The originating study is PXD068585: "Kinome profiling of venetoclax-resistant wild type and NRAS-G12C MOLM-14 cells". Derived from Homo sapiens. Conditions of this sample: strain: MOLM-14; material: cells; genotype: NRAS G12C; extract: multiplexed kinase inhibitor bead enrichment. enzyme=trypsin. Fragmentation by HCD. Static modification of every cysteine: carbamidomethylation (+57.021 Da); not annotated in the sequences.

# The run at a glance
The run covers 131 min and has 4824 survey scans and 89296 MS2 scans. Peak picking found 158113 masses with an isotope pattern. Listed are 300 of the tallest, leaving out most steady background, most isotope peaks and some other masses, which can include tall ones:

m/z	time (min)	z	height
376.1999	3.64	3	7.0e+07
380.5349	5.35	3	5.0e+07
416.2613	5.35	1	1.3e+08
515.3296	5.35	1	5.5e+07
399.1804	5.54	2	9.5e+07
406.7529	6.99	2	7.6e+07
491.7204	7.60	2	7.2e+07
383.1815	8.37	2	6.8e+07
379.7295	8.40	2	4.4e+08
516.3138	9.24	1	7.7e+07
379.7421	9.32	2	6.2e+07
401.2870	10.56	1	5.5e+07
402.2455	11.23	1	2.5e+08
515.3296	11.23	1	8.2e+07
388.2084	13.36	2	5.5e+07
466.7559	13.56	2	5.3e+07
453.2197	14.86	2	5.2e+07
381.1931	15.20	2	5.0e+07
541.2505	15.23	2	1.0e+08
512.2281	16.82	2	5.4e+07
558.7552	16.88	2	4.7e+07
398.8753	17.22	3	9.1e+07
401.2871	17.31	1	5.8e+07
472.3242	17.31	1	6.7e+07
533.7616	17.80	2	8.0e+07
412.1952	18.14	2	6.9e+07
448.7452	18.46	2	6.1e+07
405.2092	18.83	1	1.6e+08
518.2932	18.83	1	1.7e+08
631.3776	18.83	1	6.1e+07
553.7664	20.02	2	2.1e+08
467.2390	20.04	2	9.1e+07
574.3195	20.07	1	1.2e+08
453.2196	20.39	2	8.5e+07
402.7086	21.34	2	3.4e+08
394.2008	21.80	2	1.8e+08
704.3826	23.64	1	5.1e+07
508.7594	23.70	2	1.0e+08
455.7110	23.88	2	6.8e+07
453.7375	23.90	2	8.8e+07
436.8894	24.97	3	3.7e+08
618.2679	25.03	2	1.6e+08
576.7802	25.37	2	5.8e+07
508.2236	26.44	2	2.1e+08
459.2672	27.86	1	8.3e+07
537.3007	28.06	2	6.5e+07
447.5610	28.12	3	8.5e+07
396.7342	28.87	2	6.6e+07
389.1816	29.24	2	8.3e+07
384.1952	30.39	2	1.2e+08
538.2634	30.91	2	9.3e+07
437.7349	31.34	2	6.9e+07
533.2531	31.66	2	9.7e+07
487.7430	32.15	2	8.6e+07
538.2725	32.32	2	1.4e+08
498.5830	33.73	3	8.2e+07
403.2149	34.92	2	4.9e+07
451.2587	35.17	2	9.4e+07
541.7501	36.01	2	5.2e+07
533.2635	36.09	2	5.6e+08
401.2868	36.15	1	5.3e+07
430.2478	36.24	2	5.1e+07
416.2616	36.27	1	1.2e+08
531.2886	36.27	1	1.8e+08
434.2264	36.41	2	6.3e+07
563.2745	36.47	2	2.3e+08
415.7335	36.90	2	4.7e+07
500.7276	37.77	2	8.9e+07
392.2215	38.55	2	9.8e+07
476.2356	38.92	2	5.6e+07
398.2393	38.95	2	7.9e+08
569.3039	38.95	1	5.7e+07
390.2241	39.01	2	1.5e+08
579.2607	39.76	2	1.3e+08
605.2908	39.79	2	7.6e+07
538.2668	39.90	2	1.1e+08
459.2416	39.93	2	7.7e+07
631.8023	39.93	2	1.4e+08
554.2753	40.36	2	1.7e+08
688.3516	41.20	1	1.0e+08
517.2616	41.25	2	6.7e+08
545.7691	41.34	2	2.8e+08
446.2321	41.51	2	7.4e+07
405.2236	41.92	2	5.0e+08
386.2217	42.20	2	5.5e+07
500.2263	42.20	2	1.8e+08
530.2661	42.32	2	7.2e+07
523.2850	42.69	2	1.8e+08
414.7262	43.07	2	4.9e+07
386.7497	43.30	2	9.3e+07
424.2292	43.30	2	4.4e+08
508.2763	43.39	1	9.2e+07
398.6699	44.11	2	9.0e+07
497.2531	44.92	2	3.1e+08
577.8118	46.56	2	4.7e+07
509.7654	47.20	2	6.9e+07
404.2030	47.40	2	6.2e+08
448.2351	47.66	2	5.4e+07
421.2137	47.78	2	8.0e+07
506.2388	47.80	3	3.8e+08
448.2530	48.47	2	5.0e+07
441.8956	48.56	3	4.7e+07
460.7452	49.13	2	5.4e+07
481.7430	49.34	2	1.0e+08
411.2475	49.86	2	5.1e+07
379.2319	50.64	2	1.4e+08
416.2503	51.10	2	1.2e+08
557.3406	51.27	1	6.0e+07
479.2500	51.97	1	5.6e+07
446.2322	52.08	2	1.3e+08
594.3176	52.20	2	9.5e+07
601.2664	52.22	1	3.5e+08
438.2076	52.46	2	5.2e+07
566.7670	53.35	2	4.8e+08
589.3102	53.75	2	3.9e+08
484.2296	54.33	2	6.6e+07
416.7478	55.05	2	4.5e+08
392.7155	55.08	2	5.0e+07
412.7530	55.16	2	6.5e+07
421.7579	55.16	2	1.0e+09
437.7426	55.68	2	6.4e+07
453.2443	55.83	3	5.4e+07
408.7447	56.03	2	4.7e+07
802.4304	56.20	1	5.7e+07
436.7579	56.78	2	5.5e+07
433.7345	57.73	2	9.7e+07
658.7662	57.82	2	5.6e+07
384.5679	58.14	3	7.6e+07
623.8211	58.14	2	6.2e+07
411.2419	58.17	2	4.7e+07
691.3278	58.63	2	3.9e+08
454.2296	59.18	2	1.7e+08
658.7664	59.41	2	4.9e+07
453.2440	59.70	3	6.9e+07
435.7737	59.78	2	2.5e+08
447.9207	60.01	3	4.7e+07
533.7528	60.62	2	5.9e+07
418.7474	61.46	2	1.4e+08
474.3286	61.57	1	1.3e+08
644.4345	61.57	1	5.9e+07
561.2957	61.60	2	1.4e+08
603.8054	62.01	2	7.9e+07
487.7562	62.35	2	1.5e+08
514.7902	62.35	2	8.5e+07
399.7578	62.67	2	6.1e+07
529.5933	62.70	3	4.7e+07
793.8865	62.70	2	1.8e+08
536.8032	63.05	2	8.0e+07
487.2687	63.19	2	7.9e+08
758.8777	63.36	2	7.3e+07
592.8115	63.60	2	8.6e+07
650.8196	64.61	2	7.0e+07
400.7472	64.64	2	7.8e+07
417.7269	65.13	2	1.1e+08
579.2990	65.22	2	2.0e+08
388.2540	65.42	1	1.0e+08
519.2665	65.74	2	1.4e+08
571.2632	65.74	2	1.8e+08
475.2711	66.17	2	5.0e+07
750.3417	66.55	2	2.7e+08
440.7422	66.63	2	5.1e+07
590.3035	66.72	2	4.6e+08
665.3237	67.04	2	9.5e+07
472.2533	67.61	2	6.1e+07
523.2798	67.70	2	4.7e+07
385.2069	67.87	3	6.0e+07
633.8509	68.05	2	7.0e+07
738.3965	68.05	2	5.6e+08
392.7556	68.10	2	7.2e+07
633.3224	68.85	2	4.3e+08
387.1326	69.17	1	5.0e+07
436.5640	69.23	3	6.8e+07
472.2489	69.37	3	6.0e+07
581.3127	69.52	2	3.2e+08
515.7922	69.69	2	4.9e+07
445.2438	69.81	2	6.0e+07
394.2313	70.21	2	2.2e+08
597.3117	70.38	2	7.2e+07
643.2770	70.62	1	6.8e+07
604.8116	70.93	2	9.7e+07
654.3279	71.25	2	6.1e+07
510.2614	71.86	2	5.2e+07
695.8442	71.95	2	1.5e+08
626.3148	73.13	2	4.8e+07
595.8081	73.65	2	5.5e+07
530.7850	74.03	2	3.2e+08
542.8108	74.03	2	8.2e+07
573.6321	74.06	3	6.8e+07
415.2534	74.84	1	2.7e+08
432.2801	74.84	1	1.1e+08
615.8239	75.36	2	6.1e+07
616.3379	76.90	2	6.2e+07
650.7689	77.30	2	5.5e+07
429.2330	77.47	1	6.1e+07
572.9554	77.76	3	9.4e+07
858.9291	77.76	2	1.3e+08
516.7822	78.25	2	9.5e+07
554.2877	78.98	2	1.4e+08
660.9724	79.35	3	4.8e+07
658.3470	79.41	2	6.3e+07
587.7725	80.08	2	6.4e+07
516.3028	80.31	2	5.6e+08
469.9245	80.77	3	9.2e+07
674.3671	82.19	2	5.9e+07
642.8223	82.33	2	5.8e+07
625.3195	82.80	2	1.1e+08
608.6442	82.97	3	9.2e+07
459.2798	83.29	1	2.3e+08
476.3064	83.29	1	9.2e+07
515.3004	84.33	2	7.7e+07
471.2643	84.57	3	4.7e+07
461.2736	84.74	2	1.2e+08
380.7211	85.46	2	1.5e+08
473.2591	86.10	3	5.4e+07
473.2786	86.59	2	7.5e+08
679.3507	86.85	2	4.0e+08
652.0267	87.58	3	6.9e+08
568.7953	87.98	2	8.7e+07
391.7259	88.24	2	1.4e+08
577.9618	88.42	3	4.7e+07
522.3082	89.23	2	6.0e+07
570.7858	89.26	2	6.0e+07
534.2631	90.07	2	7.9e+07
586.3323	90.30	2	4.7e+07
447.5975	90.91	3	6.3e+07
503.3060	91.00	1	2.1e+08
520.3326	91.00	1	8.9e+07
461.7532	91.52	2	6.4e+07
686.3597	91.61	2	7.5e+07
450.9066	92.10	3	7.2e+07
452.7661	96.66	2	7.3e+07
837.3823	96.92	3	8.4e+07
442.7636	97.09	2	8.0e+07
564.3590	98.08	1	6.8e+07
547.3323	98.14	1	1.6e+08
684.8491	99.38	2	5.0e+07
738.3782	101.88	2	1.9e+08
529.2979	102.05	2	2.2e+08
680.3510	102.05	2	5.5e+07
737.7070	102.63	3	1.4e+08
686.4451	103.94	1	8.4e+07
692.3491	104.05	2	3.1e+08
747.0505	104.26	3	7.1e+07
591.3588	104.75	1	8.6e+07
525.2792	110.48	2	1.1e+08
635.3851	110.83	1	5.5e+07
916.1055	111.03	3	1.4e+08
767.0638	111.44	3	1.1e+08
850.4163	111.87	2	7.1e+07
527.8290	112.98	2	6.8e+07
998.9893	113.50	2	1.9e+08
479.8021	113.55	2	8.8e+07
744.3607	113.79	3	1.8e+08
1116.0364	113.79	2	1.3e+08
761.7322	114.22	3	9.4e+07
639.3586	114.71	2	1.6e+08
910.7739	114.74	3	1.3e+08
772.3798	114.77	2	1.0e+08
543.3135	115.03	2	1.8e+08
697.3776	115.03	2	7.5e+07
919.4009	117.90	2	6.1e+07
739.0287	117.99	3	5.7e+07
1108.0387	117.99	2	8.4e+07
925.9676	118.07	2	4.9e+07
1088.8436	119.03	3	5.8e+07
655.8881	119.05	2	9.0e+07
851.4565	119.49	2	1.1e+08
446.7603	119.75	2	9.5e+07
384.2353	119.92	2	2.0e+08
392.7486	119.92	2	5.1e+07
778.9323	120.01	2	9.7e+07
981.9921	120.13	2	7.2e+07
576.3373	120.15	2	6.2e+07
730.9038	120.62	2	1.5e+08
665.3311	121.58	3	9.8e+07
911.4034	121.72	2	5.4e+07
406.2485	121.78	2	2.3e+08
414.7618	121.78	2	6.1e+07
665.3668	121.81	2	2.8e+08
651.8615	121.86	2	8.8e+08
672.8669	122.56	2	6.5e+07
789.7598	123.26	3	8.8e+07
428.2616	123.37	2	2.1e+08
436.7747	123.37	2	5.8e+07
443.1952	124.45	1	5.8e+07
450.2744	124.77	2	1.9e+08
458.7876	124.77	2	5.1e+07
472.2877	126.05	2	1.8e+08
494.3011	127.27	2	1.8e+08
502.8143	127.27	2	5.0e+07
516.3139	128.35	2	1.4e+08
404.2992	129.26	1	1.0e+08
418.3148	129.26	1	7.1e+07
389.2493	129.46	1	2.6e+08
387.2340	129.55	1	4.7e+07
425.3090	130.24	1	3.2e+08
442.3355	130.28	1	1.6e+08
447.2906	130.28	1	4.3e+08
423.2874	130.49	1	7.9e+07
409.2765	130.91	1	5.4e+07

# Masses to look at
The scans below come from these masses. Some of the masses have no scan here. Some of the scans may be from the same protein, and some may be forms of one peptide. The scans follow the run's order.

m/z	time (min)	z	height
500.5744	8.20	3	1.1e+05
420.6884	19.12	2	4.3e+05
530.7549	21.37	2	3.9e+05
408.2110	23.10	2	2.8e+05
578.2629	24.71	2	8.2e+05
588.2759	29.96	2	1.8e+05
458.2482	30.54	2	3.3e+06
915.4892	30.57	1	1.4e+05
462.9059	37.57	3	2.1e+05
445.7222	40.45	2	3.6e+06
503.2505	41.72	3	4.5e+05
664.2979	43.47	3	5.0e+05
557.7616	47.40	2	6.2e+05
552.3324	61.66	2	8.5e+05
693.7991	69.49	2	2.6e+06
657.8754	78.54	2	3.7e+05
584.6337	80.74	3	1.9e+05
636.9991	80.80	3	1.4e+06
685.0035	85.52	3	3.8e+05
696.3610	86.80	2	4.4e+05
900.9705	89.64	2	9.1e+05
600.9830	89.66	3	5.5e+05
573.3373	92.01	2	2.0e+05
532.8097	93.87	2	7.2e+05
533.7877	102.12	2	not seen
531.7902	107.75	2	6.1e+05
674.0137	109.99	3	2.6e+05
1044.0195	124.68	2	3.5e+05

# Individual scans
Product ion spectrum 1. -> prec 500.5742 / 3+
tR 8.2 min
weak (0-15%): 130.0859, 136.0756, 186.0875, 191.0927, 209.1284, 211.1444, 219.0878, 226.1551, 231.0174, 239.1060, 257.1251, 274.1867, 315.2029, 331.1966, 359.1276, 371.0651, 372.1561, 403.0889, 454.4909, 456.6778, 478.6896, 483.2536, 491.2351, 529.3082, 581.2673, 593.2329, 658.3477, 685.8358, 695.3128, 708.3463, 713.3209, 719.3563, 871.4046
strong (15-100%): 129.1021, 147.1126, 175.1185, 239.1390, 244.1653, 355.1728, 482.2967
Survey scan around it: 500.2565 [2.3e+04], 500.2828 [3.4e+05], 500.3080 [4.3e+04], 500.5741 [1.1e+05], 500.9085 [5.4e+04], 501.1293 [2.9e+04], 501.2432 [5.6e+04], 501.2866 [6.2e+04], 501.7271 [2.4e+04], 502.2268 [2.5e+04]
First choice: ESRPENEEERPK
Confidence: 99%
Protein: Protein XRP2 (RP2, O75695)
What each peak is: 129.10 -> y1-H2O | 130.09 -> y1-NH3 | 147.11 -> y1 | 226.16 -> y2-H2O | 244.17 -> y2 | 355.17 -> b3-H2O | 529.31 -> y4 | 581.27 -> b5-H2O | 658.35 -> y5 | 685.84 -> y11++ | 695.31 -> b6-H2O | 713.32 -> b6

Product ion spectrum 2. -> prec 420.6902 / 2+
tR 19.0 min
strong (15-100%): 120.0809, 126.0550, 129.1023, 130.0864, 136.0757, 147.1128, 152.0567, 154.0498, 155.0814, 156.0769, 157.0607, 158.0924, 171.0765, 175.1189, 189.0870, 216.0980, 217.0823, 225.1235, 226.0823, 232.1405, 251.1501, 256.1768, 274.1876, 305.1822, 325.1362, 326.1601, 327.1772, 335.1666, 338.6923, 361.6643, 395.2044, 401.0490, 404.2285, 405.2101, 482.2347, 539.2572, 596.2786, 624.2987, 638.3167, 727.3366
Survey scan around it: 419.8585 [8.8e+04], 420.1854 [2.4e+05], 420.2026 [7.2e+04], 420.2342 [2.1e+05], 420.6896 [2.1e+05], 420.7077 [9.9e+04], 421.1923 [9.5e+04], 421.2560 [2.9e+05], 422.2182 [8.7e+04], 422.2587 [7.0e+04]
First choice: SEDGFGTK
Confidence: 80%
Protein: Mediator of RNA polymerase II transcription subunit 13-like (MED13L, Q71F56), if the peptide is right
What each peak is: 120.08 -> immonium F | 129.10 -> y1-H2O | 130.09 -> y1-NH3 | 147.11 -> y1 | 189.09 -> a2 | 217.08 -> b2 | 305.18 -> y3 | 624.30 -> y6

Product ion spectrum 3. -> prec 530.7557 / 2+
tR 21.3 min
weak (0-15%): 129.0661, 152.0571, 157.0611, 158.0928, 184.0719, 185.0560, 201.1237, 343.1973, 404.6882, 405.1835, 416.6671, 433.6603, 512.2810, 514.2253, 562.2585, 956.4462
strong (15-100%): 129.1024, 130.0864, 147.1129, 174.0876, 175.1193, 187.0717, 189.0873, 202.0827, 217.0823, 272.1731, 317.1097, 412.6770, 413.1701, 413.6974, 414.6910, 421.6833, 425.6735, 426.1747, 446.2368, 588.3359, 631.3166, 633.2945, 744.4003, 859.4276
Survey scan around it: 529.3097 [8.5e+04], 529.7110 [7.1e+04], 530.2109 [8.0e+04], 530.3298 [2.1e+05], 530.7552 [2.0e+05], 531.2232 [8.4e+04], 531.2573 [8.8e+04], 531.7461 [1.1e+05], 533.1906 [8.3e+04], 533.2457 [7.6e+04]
First choice: NSDIGQAAER
Confidence: 99%
Protein: Mediator of RNA polymerase II transcription subunit 13-like (MED13L, Q71F56)
What each peak is: 158.09 -> y1-NH3 | 174.09 -> a2 | 175.12 -> y1 | 184.07 -> b2-H2O | 185.06 -> b2-NH3 | 202.08 -> b2 | 317.11 -> b3 | 413.17 -> b4-NH3 | 446.24 -> y4 | 631.32 -> y6 | 744.40 -> y7 | 859.43 -> y8

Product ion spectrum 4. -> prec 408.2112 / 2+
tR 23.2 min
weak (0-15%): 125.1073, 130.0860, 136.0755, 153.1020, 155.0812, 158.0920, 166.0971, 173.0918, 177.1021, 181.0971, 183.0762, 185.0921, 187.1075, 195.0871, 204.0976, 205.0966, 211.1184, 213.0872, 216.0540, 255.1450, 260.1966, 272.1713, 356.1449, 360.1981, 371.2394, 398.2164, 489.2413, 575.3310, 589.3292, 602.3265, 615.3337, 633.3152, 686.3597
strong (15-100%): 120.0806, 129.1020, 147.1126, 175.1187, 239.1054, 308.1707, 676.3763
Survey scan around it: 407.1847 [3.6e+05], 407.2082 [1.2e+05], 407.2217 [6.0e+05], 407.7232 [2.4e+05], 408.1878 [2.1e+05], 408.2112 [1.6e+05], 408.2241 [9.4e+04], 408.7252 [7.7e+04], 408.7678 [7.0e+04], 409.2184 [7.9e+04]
First choice: EAPEELK
Confidence: 98%
Protein: Mediator of RNA polymerase II transcription subunit 13-like (MED13L, Q71F56)
What each peak is: 129.10 -> y1-H2O | 130.09 -> y1-NH3 | 147.11 -> y1 | 173.09 -> a2 | 183.08 -> b2-H2O | 260.20 -> y2 | 308.17 -> y5++ | 615.33 -> y5

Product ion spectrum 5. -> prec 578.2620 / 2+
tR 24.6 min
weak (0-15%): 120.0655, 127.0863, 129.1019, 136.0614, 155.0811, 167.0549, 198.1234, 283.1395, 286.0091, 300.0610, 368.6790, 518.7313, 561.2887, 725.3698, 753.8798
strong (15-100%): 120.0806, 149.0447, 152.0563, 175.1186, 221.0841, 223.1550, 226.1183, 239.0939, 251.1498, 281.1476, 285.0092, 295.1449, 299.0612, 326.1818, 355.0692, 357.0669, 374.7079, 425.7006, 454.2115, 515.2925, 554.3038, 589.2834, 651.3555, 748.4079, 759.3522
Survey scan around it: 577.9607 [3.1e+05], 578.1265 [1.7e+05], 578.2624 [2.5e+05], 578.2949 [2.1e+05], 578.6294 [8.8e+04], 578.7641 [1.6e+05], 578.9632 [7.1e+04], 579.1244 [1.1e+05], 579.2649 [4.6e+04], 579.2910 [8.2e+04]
First choice: HLNSHFNGET
Confidence: 99%
Protein: TRAF family member-associated NF-kappa-B activator (TANK, Q92844)
What each peak is: 120.07 -> y1 | 120.08 -> immonium F | 223.16 -> a2 | 251.15 -> b2 | 295.14 -> b5++ | 368.68 -> b6++ | 425.70 -> b7++ | 454.21 -> b8++ | 518.73 -> b9++ | 561.29 -> a5 | 589.28 -> b5

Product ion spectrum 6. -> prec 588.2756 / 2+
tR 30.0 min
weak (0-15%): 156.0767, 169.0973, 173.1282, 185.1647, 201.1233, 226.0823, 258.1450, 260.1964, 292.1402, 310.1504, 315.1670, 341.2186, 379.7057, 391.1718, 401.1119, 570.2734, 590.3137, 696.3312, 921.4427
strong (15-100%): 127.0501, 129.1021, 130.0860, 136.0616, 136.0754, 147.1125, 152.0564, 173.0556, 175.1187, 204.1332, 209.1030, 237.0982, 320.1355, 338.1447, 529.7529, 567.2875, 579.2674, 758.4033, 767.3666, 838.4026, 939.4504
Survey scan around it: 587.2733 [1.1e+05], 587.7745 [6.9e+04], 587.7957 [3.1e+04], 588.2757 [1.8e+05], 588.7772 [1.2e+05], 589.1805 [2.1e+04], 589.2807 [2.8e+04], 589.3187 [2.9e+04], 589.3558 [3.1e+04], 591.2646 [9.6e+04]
First choice: (ac)-GHTAAEASYAR
Confidence: 80%
Protein: Unconventional myosin-Ig (MYO1G, B0I1T2), if the peptide is right
What each peak is: 136.08 -> immonium Y | 175.12 -> y1 | 209.10 -> a2 | 237.10 -> b2 | 310.15 -> a3 | 320.14 -> b3-H2O | 338.14 -> b3 | 391.17 -> b4-H2O | 529.75 -> y10-H2O++ | 567.29 -> y5 | 579.27 -> prec-H2O++ | 696.33 -> y6 | 767.37 -> y7 | 838.40 -> y8 | 921.44 -> y9-H2O | 939.45 -> y9

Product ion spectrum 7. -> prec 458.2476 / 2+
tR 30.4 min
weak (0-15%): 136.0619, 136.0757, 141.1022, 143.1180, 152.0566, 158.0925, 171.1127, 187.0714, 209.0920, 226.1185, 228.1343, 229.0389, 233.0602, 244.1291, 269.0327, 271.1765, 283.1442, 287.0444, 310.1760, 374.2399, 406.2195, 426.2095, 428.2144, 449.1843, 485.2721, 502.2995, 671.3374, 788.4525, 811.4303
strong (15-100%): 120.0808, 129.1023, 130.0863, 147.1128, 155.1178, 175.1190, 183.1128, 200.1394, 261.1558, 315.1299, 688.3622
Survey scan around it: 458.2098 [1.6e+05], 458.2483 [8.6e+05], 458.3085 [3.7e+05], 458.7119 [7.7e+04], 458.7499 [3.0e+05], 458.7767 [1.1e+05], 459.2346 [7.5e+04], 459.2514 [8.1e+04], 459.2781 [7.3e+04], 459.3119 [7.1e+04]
First choice: NIGEQLNK
Confidence: 99%
Protein: TRAF family member-associated NF-kappa-B activator (TANK, Q92844)
What each peak is: 129.10 -> y1-H2O | 130.09 -> y1-NH3 | 143.12 -> int. IG-CO | 147.11 -> y1 | 171.11 -> int. IG | 187.07 -> int. GE | 200.14 -> a2 | 228.13 -> b2 | 244.13 -> y2-NH3 | 261.16 -> y2 | 315.13 -> int. GEQ | 374.24 -> y3 | 428.21 -> int. IGEQ | 485.27 -> y4-NH3 | 502.30 -> y4 | 671.34 -> y6-NH3 | 688.36 -> y6

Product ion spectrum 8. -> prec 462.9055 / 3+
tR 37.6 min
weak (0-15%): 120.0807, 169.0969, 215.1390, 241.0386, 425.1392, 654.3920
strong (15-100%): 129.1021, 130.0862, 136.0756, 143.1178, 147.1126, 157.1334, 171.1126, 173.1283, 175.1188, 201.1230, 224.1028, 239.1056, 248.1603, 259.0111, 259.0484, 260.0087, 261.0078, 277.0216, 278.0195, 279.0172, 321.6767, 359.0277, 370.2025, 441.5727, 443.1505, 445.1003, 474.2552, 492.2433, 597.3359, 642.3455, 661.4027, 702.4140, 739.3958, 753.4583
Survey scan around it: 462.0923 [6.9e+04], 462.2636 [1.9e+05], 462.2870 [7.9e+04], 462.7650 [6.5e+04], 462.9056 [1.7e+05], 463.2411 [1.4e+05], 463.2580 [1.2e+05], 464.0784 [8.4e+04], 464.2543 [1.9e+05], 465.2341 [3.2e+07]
First choice: M(ox)PAVGTEDRPLGK
Confidence: 60%
Protein: Mediator of RNA polymerase II transcription subunit 13-like (MED13L, Q71F56), if the peptide is right
What each peak is: 129.10 -> y1-H2O | 130.09 -> y1-NH3 | 147.11 -> y1 | 441.57 -> prec-CH4SO+++

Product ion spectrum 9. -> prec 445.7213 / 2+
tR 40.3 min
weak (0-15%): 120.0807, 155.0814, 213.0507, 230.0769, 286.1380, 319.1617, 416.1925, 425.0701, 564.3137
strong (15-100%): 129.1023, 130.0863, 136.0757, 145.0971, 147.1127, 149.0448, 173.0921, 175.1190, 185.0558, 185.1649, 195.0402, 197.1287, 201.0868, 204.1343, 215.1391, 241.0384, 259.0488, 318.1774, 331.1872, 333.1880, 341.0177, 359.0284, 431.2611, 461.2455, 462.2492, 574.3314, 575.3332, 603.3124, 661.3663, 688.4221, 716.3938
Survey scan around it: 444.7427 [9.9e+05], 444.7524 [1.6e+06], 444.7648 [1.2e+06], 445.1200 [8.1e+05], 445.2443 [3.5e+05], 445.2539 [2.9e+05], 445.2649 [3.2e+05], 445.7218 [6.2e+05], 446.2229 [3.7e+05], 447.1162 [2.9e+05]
First choice: DNPGNFVK
Confidence: 90%
Protein: TRAF family member-associated NF-kappa-B activator (TANK, Q92844)
What each peak is: 120.08 -> immonium F | 129.10 -> y1-H2O | 130.09 -> y1-NH3 | 147.11 -> y1 | 213.05 -> b2-NH3 | 230.08 -> b2 | 331.19 -> y6++ | 564.31 -> y5 | 661.37 -> y6

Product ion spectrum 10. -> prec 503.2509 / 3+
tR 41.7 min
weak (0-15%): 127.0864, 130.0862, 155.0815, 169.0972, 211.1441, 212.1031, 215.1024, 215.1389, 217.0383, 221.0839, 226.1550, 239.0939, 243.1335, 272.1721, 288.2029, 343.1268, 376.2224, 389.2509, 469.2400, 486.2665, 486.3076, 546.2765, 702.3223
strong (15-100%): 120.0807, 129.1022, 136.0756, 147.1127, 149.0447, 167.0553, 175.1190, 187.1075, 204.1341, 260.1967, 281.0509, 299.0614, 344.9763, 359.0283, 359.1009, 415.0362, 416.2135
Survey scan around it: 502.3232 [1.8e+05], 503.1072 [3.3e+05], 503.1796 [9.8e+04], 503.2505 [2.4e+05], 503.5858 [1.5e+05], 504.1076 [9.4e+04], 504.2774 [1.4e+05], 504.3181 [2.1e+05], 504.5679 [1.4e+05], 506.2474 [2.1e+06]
First choice: DVTTPGHSTPVPDGK
Confidence: 90%
Protein: Mediator of RNA polymerase II transcription subunit 13-like (MED13L, Q71F56)
What each peak is: 129.10 -> y1-H2O | 130.09 -> y1-NH3 | 147.11 -> y1 | 187.11 -> a2 | 204.13 -> y2 | 215.10 -> b2 | 416.21 -> y4 | 469.24 -> y9++ | 546.28 -> y11++

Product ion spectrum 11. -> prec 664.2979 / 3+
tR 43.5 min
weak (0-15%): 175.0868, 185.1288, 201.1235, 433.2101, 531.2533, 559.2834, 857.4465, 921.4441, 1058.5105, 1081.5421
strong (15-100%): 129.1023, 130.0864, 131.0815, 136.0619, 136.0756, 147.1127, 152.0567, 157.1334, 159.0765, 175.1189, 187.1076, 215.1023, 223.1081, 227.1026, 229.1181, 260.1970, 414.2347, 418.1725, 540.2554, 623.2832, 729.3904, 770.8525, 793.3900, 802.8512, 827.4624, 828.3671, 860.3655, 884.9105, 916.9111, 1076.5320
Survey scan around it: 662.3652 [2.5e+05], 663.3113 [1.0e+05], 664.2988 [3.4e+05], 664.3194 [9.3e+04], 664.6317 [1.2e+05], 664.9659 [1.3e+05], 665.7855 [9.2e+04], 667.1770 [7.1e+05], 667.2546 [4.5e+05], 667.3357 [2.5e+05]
First choice: SALDSDEQSHQAVTEAM(ox)R
Confidence: 90%
Protein: Unconventional myosin-Ig (MYO1G, B0I1T2)
What each peak is: 131.08 -> a2 | 159.08 -> b2 | 175.12 -> y1 | 559.28 -> y5-CH4SO | 623.28 -> y5 | 729.39 -> y7-CH4SO | 770.85 -> y14-CH4SO++ | 793.39 -> y7 | 802.85 -> y14++ | 828.37 -> y15-CH4SO++ | 857.45 -> y8-CH4SO | 860.37 -> y15++ | 884.91 -> y16-CH4SO++ | 916.91 -> y16++ | 921.44 -> y8 | 1058.51 -> y9 | 1081.54 -> y10-CH4SO

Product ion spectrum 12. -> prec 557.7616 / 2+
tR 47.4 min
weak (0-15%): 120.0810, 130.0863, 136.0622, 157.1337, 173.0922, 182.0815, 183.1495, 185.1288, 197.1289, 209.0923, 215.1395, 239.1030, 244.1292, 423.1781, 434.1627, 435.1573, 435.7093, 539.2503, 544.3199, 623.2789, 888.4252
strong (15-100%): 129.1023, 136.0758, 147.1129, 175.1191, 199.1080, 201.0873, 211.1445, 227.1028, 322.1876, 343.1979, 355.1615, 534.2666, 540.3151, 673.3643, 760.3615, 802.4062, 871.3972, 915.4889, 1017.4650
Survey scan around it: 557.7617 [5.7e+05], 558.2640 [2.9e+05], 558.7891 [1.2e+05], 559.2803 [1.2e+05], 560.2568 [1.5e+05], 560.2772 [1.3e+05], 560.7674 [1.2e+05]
First choice: PEQPEPDFR
Confidence: 99%
Protein: Unconventional myosin-Ig (MYO1G, B0I1T2)
What each peak is: 120.08 -> immonium F | 175.12 -> y1 | 199.11 -> a2 | 209.09 -> b2-H2O | 227.10 -> b2 | 322.19 -> y2 | 355.16 -> b3 | 435.71 -> y7-H2O++ | 534.27 -> y4 | 760.36 -> y6 | 871.40 -> y7-NH3 | 888.43 -> y7 | 1017.47 -> y8

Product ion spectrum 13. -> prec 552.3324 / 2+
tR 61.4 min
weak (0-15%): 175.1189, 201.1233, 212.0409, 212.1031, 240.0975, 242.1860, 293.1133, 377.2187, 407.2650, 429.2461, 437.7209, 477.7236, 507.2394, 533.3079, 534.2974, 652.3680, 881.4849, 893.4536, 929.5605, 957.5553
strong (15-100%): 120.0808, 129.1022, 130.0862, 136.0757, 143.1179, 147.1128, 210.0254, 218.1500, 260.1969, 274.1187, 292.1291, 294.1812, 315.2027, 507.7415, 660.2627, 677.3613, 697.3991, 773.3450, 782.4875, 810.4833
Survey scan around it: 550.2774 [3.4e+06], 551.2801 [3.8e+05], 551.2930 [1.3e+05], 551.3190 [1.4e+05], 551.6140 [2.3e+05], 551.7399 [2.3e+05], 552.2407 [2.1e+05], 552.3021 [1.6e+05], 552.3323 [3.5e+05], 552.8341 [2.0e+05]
First choice: RPLTAGTLFK
Confidence: 90%
Protein: Unconventional myosin-Ig (MYO1G, B0I1T2)
What each peak is: 120.08 -> immonium F | 129.10 -> y1-H2O | 130.09 -> y1-NH3 | 147.11 -> y1 | 294.18 -> y2 | 407.27 -> y3 | 697.40 -> b7 | 782.49 -> a8 | 810.48 -> b8 | 929.56 -> a9 | 957.56 -> b9

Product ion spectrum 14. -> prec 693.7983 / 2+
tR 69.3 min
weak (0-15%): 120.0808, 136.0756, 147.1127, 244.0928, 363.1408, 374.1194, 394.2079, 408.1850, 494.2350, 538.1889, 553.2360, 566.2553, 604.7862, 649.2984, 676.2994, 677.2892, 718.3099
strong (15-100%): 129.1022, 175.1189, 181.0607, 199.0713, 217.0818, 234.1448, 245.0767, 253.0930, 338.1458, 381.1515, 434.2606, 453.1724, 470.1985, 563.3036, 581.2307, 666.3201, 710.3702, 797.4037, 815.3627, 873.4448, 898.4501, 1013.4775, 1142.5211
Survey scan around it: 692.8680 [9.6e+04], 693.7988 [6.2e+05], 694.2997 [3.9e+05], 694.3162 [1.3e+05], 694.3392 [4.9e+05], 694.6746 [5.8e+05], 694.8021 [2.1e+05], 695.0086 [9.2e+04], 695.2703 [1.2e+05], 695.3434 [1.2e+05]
First choice: DEEDTSFESLSK
Confidence: 99%
Protein: TRAF family member-associated NF-kappa-B activator (TANK, Q92844)
What each peak is: 120.08 -> immonium F | 129.10 -> y1-H2O | 147.11 -> y1 | 217.08 -> a2 | 234.14 -> y2 | 245.08 -> b2 | 374.12 -> b3 | 434.26 -> y4 | 563.30 -> y5 | 710.37 -> y6 | 797.40 -> y7 | 898.45 -> y8 | 1013.48 -> y9 | 1142.52 -> y10
Probable second peptide in the scan: GEGAGPPPPLPPAQPGAEGGGDR, 3+, precursor 694.34. Ions: 175.12 -> y1 | 244.09 -> b3 | 566.26 -> b7 | 718.31 -> y8 | 815.36 -> y9 | 873.44 -> b10

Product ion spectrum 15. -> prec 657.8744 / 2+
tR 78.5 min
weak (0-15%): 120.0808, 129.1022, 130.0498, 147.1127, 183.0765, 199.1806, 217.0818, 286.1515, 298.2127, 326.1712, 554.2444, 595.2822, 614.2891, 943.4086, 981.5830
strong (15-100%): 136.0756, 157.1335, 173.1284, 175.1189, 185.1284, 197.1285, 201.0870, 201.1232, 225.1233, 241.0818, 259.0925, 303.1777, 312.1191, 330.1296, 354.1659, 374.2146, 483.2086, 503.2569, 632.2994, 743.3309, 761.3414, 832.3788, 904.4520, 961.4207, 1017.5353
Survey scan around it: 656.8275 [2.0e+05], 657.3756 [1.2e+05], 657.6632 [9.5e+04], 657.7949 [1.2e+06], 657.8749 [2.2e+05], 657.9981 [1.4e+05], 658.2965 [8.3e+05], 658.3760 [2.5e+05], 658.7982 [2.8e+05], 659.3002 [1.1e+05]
First choice: ALLLTDQHLYK
Confidence: 90%
Protein: Unconventional myosin-Ig (MYO1G, B0I1T2)
What each peak is: 129.10 -> y1-H2O | 136.08 -> immonium Y | 147.11 -> y1 | 157.13 -> a2 | 185.13 -> b2 | 298.21 -> b3 | 904.45 -> y7 | 1017.54 -> y8

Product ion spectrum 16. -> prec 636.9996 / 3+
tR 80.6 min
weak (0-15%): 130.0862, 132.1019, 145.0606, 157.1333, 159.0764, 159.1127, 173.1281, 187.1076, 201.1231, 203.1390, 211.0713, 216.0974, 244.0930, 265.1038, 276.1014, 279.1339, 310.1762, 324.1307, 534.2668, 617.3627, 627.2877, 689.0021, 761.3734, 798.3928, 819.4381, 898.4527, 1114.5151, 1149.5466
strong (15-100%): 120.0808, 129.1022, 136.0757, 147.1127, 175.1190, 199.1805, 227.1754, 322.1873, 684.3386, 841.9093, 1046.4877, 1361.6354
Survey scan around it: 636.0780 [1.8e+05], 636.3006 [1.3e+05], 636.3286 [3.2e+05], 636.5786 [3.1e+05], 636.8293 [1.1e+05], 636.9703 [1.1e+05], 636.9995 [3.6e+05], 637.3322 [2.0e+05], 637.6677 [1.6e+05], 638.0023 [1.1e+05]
Compared with scan 12, this peptide measures about 794.47 Da heavier. The peaks in common include that scan's y1, y2 and y4.
First choice: LISVEPRPEQPEPDFR
Confidence: 99%
Protein: Unconventional myosin-Ig (MYO1G, B0I1T2)
What each peak is: 120.08 -> immonium F | 159.11 -> int. SV-CO | 173.13 -> int. IS-CO | 175.12 -> y1 | 187.11 -> int. SV | 199.18 -> a2 | 201.12 -> int. IS | 227.18 -> b2 | 322.19 -> y2 | 534.27 -> y4 | 684.34 -> y11++ | 798.39 -> y13++ | 841.91 -> y14++ | 898.45 -> y15++ | 1114.52 -> y9

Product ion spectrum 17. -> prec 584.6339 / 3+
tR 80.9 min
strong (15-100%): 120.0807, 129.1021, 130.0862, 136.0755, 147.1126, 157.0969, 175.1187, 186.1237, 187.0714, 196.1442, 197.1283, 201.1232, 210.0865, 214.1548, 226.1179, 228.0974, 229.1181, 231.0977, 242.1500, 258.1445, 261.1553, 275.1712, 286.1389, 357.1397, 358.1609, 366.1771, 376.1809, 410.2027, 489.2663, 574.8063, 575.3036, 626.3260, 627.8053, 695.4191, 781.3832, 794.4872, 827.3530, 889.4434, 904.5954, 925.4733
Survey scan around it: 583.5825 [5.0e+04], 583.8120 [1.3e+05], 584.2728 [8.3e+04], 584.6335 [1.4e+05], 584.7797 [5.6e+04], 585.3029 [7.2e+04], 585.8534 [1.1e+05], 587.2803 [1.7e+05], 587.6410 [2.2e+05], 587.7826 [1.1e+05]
First choice: VGELVGVLAAHCQGEGR
Confidence: 90%
Protein: Unconventional myosin-Ig (MYO1G, B0I1T2)
What each peak is: 129.10 -> a2 | 157.10 -> b2 | 175.12 -> y1 | 258.14 -> a3 | 286.14 -> b3 | 627.81 -> y12++

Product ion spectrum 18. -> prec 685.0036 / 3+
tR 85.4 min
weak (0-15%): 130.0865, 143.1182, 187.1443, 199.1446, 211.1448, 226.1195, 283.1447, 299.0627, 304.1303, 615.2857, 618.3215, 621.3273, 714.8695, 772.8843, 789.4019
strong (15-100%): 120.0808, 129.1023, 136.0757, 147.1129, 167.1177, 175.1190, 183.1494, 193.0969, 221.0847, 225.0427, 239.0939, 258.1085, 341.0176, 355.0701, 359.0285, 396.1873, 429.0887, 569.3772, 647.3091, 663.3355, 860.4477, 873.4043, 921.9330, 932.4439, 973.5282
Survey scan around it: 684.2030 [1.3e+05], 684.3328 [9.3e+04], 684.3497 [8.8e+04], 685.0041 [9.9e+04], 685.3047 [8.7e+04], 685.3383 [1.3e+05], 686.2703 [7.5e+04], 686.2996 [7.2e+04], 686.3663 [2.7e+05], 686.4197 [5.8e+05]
First choice: LPPSDDAEFRPPELQGER
Confidence: 60%
Protein: Mediator of RNA polymerase II transcription subunit 13-like (MED13L, Q71F56), if the peptide is right
What each peak is: 120.08 -> immonium F | 175.12 -> y1 | 183.15 -> a2 | 211.14 -> b2 | 647.31 -> y17+++ | 714.87 -> y12++ | 873.40 -> y15++ | 921.93 -> y16++

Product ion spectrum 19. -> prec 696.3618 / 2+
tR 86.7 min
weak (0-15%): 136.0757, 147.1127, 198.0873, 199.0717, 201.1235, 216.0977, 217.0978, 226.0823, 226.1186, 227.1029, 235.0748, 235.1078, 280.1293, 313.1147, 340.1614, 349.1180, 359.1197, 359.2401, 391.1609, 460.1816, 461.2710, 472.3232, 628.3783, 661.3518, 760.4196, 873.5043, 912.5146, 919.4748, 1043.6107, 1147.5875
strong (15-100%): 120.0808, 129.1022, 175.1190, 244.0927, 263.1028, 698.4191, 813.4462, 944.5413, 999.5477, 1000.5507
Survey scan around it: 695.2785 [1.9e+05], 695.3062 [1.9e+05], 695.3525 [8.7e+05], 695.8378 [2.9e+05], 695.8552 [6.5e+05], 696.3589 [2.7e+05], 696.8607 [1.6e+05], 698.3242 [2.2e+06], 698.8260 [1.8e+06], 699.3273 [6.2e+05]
First choice: NSM(ox)VALVENLASK
Confidence: 90%
Protein: Unconventional myosin-Ig (MYO1G, B0I1T2)
What each peak is: 129.10 -> y1-H2O | 147.11 -> y1 | 349.12 -> b3 | 661.35 -> y6 | 760.42 -> y7 | 873.50 -> y8 | 944.54 -> y9 | 1043.61 -> y10
Probable second peptide in the scan: NEDLTDELSLNK, 2+, precursor 695.84. Ions: 244.09 -> b2 | 359.12 -> b3 | 461.27 -> y4 | 919.47 -> y8 | 1147.59 -> y10

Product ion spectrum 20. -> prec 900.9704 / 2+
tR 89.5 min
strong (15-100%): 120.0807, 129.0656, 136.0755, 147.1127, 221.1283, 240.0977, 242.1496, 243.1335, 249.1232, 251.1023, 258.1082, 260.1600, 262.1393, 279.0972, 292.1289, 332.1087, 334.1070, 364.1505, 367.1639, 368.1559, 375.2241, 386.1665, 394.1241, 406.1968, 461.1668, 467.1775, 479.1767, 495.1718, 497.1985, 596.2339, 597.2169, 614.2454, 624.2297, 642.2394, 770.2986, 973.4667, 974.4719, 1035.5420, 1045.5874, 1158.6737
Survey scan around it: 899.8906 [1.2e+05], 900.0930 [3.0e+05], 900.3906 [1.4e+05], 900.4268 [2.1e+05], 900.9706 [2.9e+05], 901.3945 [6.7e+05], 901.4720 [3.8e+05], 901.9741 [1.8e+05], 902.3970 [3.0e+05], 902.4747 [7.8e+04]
First choice: EQQEQLSLQQTIIDK
Confidence: 99%
Protein: TRAF family member-associated NF-kappa-B activator (TANK, Q92844)
What each peak is: 147.11 -> y1 | 240.10 -> b2-H2O | 258.11 -> b2 | 262.14 -> y2 | 368.16 -> b3-H2O | 375.22 -> y3 | 386.17 -> b3 | 497.20 -> b4-H2O | 1045.59 -> y9 | 1158.67 -> y10

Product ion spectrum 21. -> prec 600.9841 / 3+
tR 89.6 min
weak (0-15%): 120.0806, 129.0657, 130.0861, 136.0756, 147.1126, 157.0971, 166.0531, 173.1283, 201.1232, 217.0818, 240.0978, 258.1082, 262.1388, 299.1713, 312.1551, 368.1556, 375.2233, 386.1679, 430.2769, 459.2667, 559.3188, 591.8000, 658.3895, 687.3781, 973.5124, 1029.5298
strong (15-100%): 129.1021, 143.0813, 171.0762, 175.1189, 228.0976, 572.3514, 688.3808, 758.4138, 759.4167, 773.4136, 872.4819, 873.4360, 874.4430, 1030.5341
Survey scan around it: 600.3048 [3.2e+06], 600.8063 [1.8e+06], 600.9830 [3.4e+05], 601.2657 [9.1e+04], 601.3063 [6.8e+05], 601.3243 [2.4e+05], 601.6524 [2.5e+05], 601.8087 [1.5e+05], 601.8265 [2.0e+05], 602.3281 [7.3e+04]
The same neutral mass as scan 20, at another charge and at about the same time. The peaks in common include scan 20's b2, b3, y1, y2 and y3.
First choice: EQQEQLSLQQTIIDK
Confidence: 90%
Protein: TRAF family member-associated NF-kappa-B activator (TANK, Q92844)
What each peak is: 129.10 -> y1-H2O | 130.09 -> y1-NH3 | 147.11 -> y1 | 240.10 -> b2-H2O | 258.11 -> b2 | 262.14 -> y2 | 368.16 -> b3-H2O | 375.22 -> y3 | 386.17 -> b3
Probable second peptide in the scan: ESIVDVEGVVR, 2+, precursor 601.32. Ions: 175.12 -> y1 | 217.08 -> b2 | 430.28 -> y4 | 559.32 -> y5 | 658.39 -> y6 | 773.41 -> y7 | 872.48 -> y8

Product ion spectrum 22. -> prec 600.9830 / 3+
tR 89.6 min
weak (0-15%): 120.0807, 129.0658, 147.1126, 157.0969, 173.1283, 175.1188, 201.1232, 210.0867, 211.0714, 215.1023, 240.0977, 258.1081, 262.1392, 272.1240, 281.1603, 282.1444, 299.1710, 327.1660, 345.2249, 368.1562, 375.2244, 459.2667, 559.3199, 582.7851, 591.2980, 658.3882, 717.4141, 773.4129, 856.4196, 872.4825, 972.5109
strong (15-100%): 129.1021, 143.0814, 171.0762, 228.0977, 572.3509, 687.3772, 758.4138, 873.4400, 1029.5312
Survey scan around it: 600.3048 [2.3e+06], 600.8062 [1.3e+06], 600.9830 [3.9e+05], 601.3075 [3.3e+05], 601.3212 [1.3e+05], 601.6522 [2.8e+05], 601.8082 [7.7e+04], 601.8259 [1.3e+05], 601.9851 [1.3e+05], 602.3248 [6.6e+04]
Same neutral mass as scan 20, at another charge and at about the same time. Recurring here: that scan's b2, y1, y2 and y3.
First choice: EQQEQLSLQQTIIDK
Confidence: 90%
Protein: TRAF family member-associated NF-kappa-B activator (TANK, Q92844)
What each peak is: 129.10 -> y1-H2O | 147.11 -> y1 | 240.10 -> b2-H2O | 258.11 -> b2 | 262.14 -> y2 | 368.16 -> b3-H2O | 375.22 -> y3 | 717.41 -> y6
Probable second peptide in the scan: ESIVDVEGVVR, 2+, precursor 601.32. Ions: 175.12 -> y1 | 559.32 -> y5 | 658.39 -> y6 | 773.41 -> y7 | 872.48 -> y8

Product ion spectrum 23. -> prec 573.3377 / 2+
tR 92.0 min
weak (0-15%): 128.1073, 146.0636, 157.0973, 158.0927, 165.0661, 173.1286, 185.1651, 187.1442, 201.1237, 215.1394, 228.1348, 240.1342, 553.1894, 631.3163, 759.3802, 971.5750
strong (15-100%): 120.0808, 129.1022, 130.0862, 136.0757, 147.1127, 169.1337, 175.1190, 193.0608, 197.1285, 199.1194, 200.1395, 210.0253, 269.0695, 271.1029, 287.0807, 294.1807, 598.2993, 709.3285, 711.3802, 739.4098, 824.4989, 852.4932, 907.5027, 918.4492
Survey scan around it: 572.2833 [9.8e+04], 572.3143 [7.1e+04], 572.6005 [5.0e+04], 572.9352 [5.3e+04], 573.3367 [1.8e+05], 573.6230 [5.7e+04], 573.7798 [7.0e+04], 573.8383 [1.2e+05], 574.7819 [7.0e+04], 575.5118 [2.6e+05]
First choice: (ac)-RPLTAGTLFK
Confidence: 35%
Protein: Unconventional myosin-Ig (MYO1G, B0I1T2), if the peptide is right
What each peak is: 120.08 -> immonium F | 129.10 -> y1-H2O | 130.09 -> y1-NH3 | 147.11 -> y1 | 199.12 -> b1 | 294.18 -> y2 | 739.41 -> b7 | 824.50 -> a8 | 852.49 -> b8

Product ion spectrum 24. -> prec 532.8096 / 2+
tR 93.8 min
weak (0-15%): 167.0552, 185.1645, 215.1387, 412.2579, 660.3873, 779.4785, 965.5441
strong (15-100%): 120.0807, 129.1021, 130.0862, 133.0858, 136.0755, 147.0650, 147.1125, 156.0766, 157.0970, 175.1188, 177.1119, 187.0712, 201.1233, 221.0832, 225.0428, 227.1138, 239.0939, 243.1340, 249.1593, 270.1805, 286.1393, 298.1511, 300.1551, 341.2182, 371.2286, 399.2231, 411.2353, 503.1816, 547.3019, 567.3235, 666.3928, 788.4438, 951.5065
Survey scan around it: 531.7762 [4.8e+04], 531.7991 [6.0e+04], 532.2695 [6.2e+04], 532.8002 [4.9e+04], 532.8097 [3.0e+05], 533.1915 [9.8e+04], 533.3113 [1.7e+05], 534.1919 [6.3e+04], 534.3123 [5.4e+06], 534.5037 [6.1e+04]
First choice: VGELVGVLAAH
Confidence: 99%
Protein: Unconventional myosin-Ig (MYO1G, B0I1T2)
What each peak is: 129.10 -> a2 | 156.08 -> y1 | 157.10 -> b2 | 187.07 -> int. GE | 215.14 -> int. EL-CO | 227.11 -> y2 | 243.13 -> int. EL | 270.18 -> int. LVG | 286.14 -> b3 | 298.15 -> y3 | 300.16 -> int. GEL | 341.22 -> int. GVLA | 371.23 -> a4 | 399.22 -> b4 | 411.24 -> y4 | 567.32 -> y6 | 666.39 -> y7 | 779.48 -> y8 | 965.54 -> y10

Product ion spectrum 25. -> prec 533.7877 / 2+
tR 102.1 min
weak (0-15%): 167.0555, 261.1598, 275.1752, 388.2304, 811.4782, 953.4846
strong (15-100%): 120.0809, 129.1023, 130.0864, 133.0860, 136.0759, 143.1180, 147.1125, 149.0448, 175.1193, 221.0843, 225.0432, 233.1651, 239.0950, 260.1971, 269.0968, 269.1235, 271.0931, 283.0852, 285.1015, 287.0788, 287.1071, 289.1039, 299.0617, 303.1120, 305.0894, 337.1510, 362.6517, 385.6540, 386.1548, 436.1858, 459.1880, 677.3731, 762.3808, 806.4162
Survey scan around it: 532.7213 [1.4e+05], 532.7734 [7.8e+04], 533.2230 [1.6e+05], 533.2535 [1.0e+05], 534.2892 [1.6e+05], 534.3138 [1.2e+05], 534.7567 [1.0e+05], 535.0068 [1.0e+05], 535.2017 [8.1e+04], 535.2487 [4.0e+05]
First choice: LFEW(kyn)VVNR
Confidence: 75%
Protein: Unconventional myosin-Ig (MYO1G, B0I1T2), if the peptide is right
What each peak is: 120.08 -> immonium F | 175.12 -> y1 | 233.17 -> a2 | 261.16 -> b2 | 388.23 -> y3 | 677.37 -> y5 | 806.42 -> y6 | 953.48 -> y7

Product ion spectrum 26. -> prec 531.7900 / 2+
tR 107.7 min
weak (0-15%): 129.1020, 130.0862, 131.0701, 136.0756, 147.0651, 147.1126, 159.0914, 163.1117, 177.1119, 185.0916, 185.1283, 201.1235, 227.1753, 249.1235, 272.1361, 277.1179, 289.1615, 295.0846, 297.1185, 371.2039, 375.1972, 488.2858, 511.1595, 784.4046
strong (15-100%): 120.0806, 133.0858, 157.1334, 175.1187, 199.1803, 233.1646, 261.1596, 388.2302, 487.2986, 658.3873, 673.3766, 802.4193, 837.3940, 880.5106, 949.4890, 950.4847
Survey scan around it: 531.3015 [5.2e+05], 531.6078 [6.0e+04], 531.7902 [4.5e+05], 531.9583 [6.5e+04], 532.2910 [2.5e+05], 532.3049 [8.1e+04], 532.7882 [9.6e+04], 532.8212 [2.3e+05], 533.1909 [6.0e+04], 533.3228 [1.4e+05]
First choice: LFEWVVNR
Confidence: 99%
Protein: Unconventional myosin-Ig (MYO1G, B0I1T2)
What each peak is: 120.08 -> immonium F | 159.09 -> immonium W | 175.12 -> y1 | 233.16 -> a2 | 249.12 -> int. FE-CO | 261.16 -> b2 | 272.14 -> y2-NH3 | 277.12 -> int. FE | 289.16 -> y2 | 371.20 -> y3-NH3 | 388.23 -> y3 | 487.30 -> y4 | 673.38 -> y5 | 784.40 -> y6-H2O | 802.42 -> y6 | 949.49 -> y7 | 950.48 -> y7 13C

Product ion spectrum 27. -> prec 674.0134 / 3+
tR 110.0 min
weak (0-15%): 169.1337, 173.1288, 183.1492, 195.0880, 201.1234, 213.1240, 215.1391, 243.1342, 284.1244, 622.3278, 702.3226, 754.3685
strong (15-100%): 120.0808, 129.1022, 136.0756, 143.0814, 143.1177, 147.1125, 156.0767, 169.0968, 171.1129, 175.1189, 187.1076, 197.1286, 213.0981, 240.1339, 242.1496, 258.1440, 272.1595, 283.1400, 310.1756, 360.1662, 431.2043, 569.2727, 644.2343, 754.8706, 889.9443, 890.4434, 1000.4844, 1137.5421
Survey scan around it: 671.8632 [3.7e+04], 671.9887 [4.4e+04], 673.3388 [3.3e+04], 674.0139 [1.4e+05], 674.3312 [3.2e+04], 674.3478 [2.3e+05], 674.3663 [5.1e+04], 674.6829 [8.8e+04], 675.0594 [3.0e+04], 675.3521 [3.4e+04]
First choice: AAVSALLEQHGLQGDVAFGH
Confidence: 99%
Protein: Unconventional myosin-Ig (MYO1G, B0I1T2)
What each peak is: 120.08 -> immonium F | 143.08 -> b2 | 143.12 -> int. AV-CO | 156.08 -> y1 | 169.10 -> int. VS-H2O | 171.11 -> int. AV | 187.11 -> int. VS | 195.09 -> y2-H2O | 213.10 -> y2 | 215.14 -> int. LE-CO | 240.13 -> int. AVS-H2O | 242.15 -> b3 | 243.13 -> int. LE | 258.14 -> int. AVS | 272.16 -> int. SAL | 360.17 -> y3 | 431.20 -> y4 | 569.27 -> y11++ | 702.32 -> y7 | 754.37 -> y14++ | 754.87 -> y14++ 13C | 889.94 -> y17++ | 890.44 -> y17++ 13C | 1000.48 -> y10 | 1137.54 -> y11

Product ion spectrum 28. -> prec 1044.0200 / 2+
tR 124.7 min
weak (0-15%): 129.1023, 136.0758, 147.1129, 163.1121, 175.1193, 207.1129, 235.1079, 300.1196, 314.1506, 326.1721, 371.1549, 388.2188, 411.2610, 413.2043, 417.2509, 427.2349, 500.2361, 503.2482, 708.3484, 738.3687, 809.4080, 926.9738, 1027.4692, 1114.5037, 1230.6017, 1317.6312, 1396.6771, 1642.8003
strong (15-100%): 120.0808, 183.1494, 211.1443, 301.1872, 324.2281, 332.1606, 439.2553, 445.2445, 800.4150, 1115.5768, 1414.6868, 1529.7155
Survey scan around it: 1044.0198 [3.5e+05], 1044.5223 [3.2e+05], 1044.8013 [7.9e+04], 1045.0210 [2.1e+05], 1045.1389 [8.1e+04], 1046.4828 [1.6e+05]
First choice: SFPLLDPSDAPFPSLDSPGK
Confidence: 99%
Protein: TRAF family member-associated NF-kappa-B activator (TANK, Q92844)
What each peak is: 120.08 -> immonium F | 129.10 -> y1-H2O | 147.11 -> y1 | 183.15 -> int. PL-CO | 207.11 -> a2 | 211.14 -> int. PL | 235.11 -> b2 | 300.12 -> int. DPS | 301.19 -> y3 | 314.15 -> b3-H2O | 324.23 -> int. PLL | 326.17 -> int. LDP | 332.16 -> b3 | 371.15 -> int. PSDA | 388.22 -> y4 | 413.20 -> int. LDPS | 417.25 -> a4 | 427.23 -> b4-H2O | 439.26 -> int. PLLD | 445.24 -> b4 | 500.24 -> int. PSLDS | 503.25 -> y5 | 800.42 -> y8 | 926.97 -> y18++ | 1115.58 -> y11 | 1230.60 -> y12 | 1317.63 -> y13 | 1396.68 -> y14-H2O | 1414.69 -> y14 | 1529.72 -> y15 | 1642.80 -> y16

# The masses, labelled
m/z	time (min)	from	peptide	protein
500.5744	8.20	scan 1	ESRPENEEERPK	RP2
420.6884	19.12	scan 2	SEDGFGTK (uncertain)	MED13L, if the peptide is right
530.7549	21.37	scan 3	NSDIGQAAER	MED13L
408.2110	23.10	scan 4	EAPEELK	MED13L
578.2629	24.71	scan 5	HLNSHFNGET	TANK
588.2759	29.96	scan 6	(ac)-GHTAAEASYAR (uncertain)	MYO1G, if the peptide is right
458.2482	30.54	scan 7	NIGEQLNK	TANK
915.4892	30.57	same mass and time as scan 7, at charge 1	NIGEQLNK	TANK
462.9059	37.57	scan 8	M(ox)PAVGTEDRPLGK (uncertain)	MED13L, if the peptide is right
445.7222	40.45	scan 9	DNPGNFVK	TANK
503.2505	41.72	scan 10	DVTTPGHSTPVPDGK	MED13L
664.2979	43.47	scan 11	SALDSDEQSHQAVTEAM(ox)R	MYO1G
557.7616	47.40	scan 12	PEQPEPDFR	MYO1G
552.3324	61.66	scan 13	RPLTAGTLFK	MYO1G
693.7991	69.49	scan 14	DEEDTSFESLSK	TANK
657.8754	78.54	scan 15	ALLLTDQHLYK	MYO1G
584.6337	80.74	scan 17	VGELVGVLAAHCQGEGR	MYO1G
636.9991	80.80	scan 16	LISVEPRPEQPEPDFR	MYO1G
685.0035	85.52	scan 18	LPPSDDAEFRPPELQGER (uncertain)	MED13L, if the peptide is right
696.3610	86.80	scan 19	NSM(ox)VALVENLASK	MYO1G
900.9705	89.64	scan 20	EQQEQLSLQQTIIDK	TANK
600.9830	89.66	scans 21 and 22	EQQEQLSLQQTIIDK	TANK
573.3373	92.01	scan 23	(ac)-RPLTAGTLFK (only a guess)	MYO1G, if the peptide is right
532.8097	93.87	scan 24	VGELVGVLAAH	MYO1G
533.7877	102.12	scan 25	LFEW(kyn)VVNR (uncertain)	MYO1G, if the peptide is right
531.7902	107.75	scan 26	LFEWVVNR	MYO1G
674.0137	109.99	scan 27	AAVSALLEQHGLQGDVAFGH	MYO1G
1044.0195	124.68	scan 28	SFPLLDPSDAPFPSLDSPGK	TANK

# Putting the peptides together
- Scans 3, 4 and 10: 3 peptides of Mediator of RNA polymerase II transcription subunit 13-like (MED13L, Q71F56). These scans cover residues 755-769, 1190-1199 and 2085-2091 of its 2210 residues. Scans 2, 8 and 18 may belong here too.
- Scans 5, 7, 9, 14, 20, 21, 22 and 28: 6 peptides of TRAF family member-associated NF-kappa-B activator (TANK, Q92844). These scans cover residues 4-11, 43-57, 220-231, 275-282, 341-360 and 416-425 of its 425 residues.
- Scans 11, 12, 13, 15, 16, 17, 19, 24, 26 and 27: 10 peptides of Unconventional myosin-Ig (MYO1G, B0I1T2). These scans cover residues 243-260, 363-370, 572-594, 669-688, 888-898, 954-970 and 990-1005 of its 1018 residues. Scans 6, 23 and 25 may belong here too.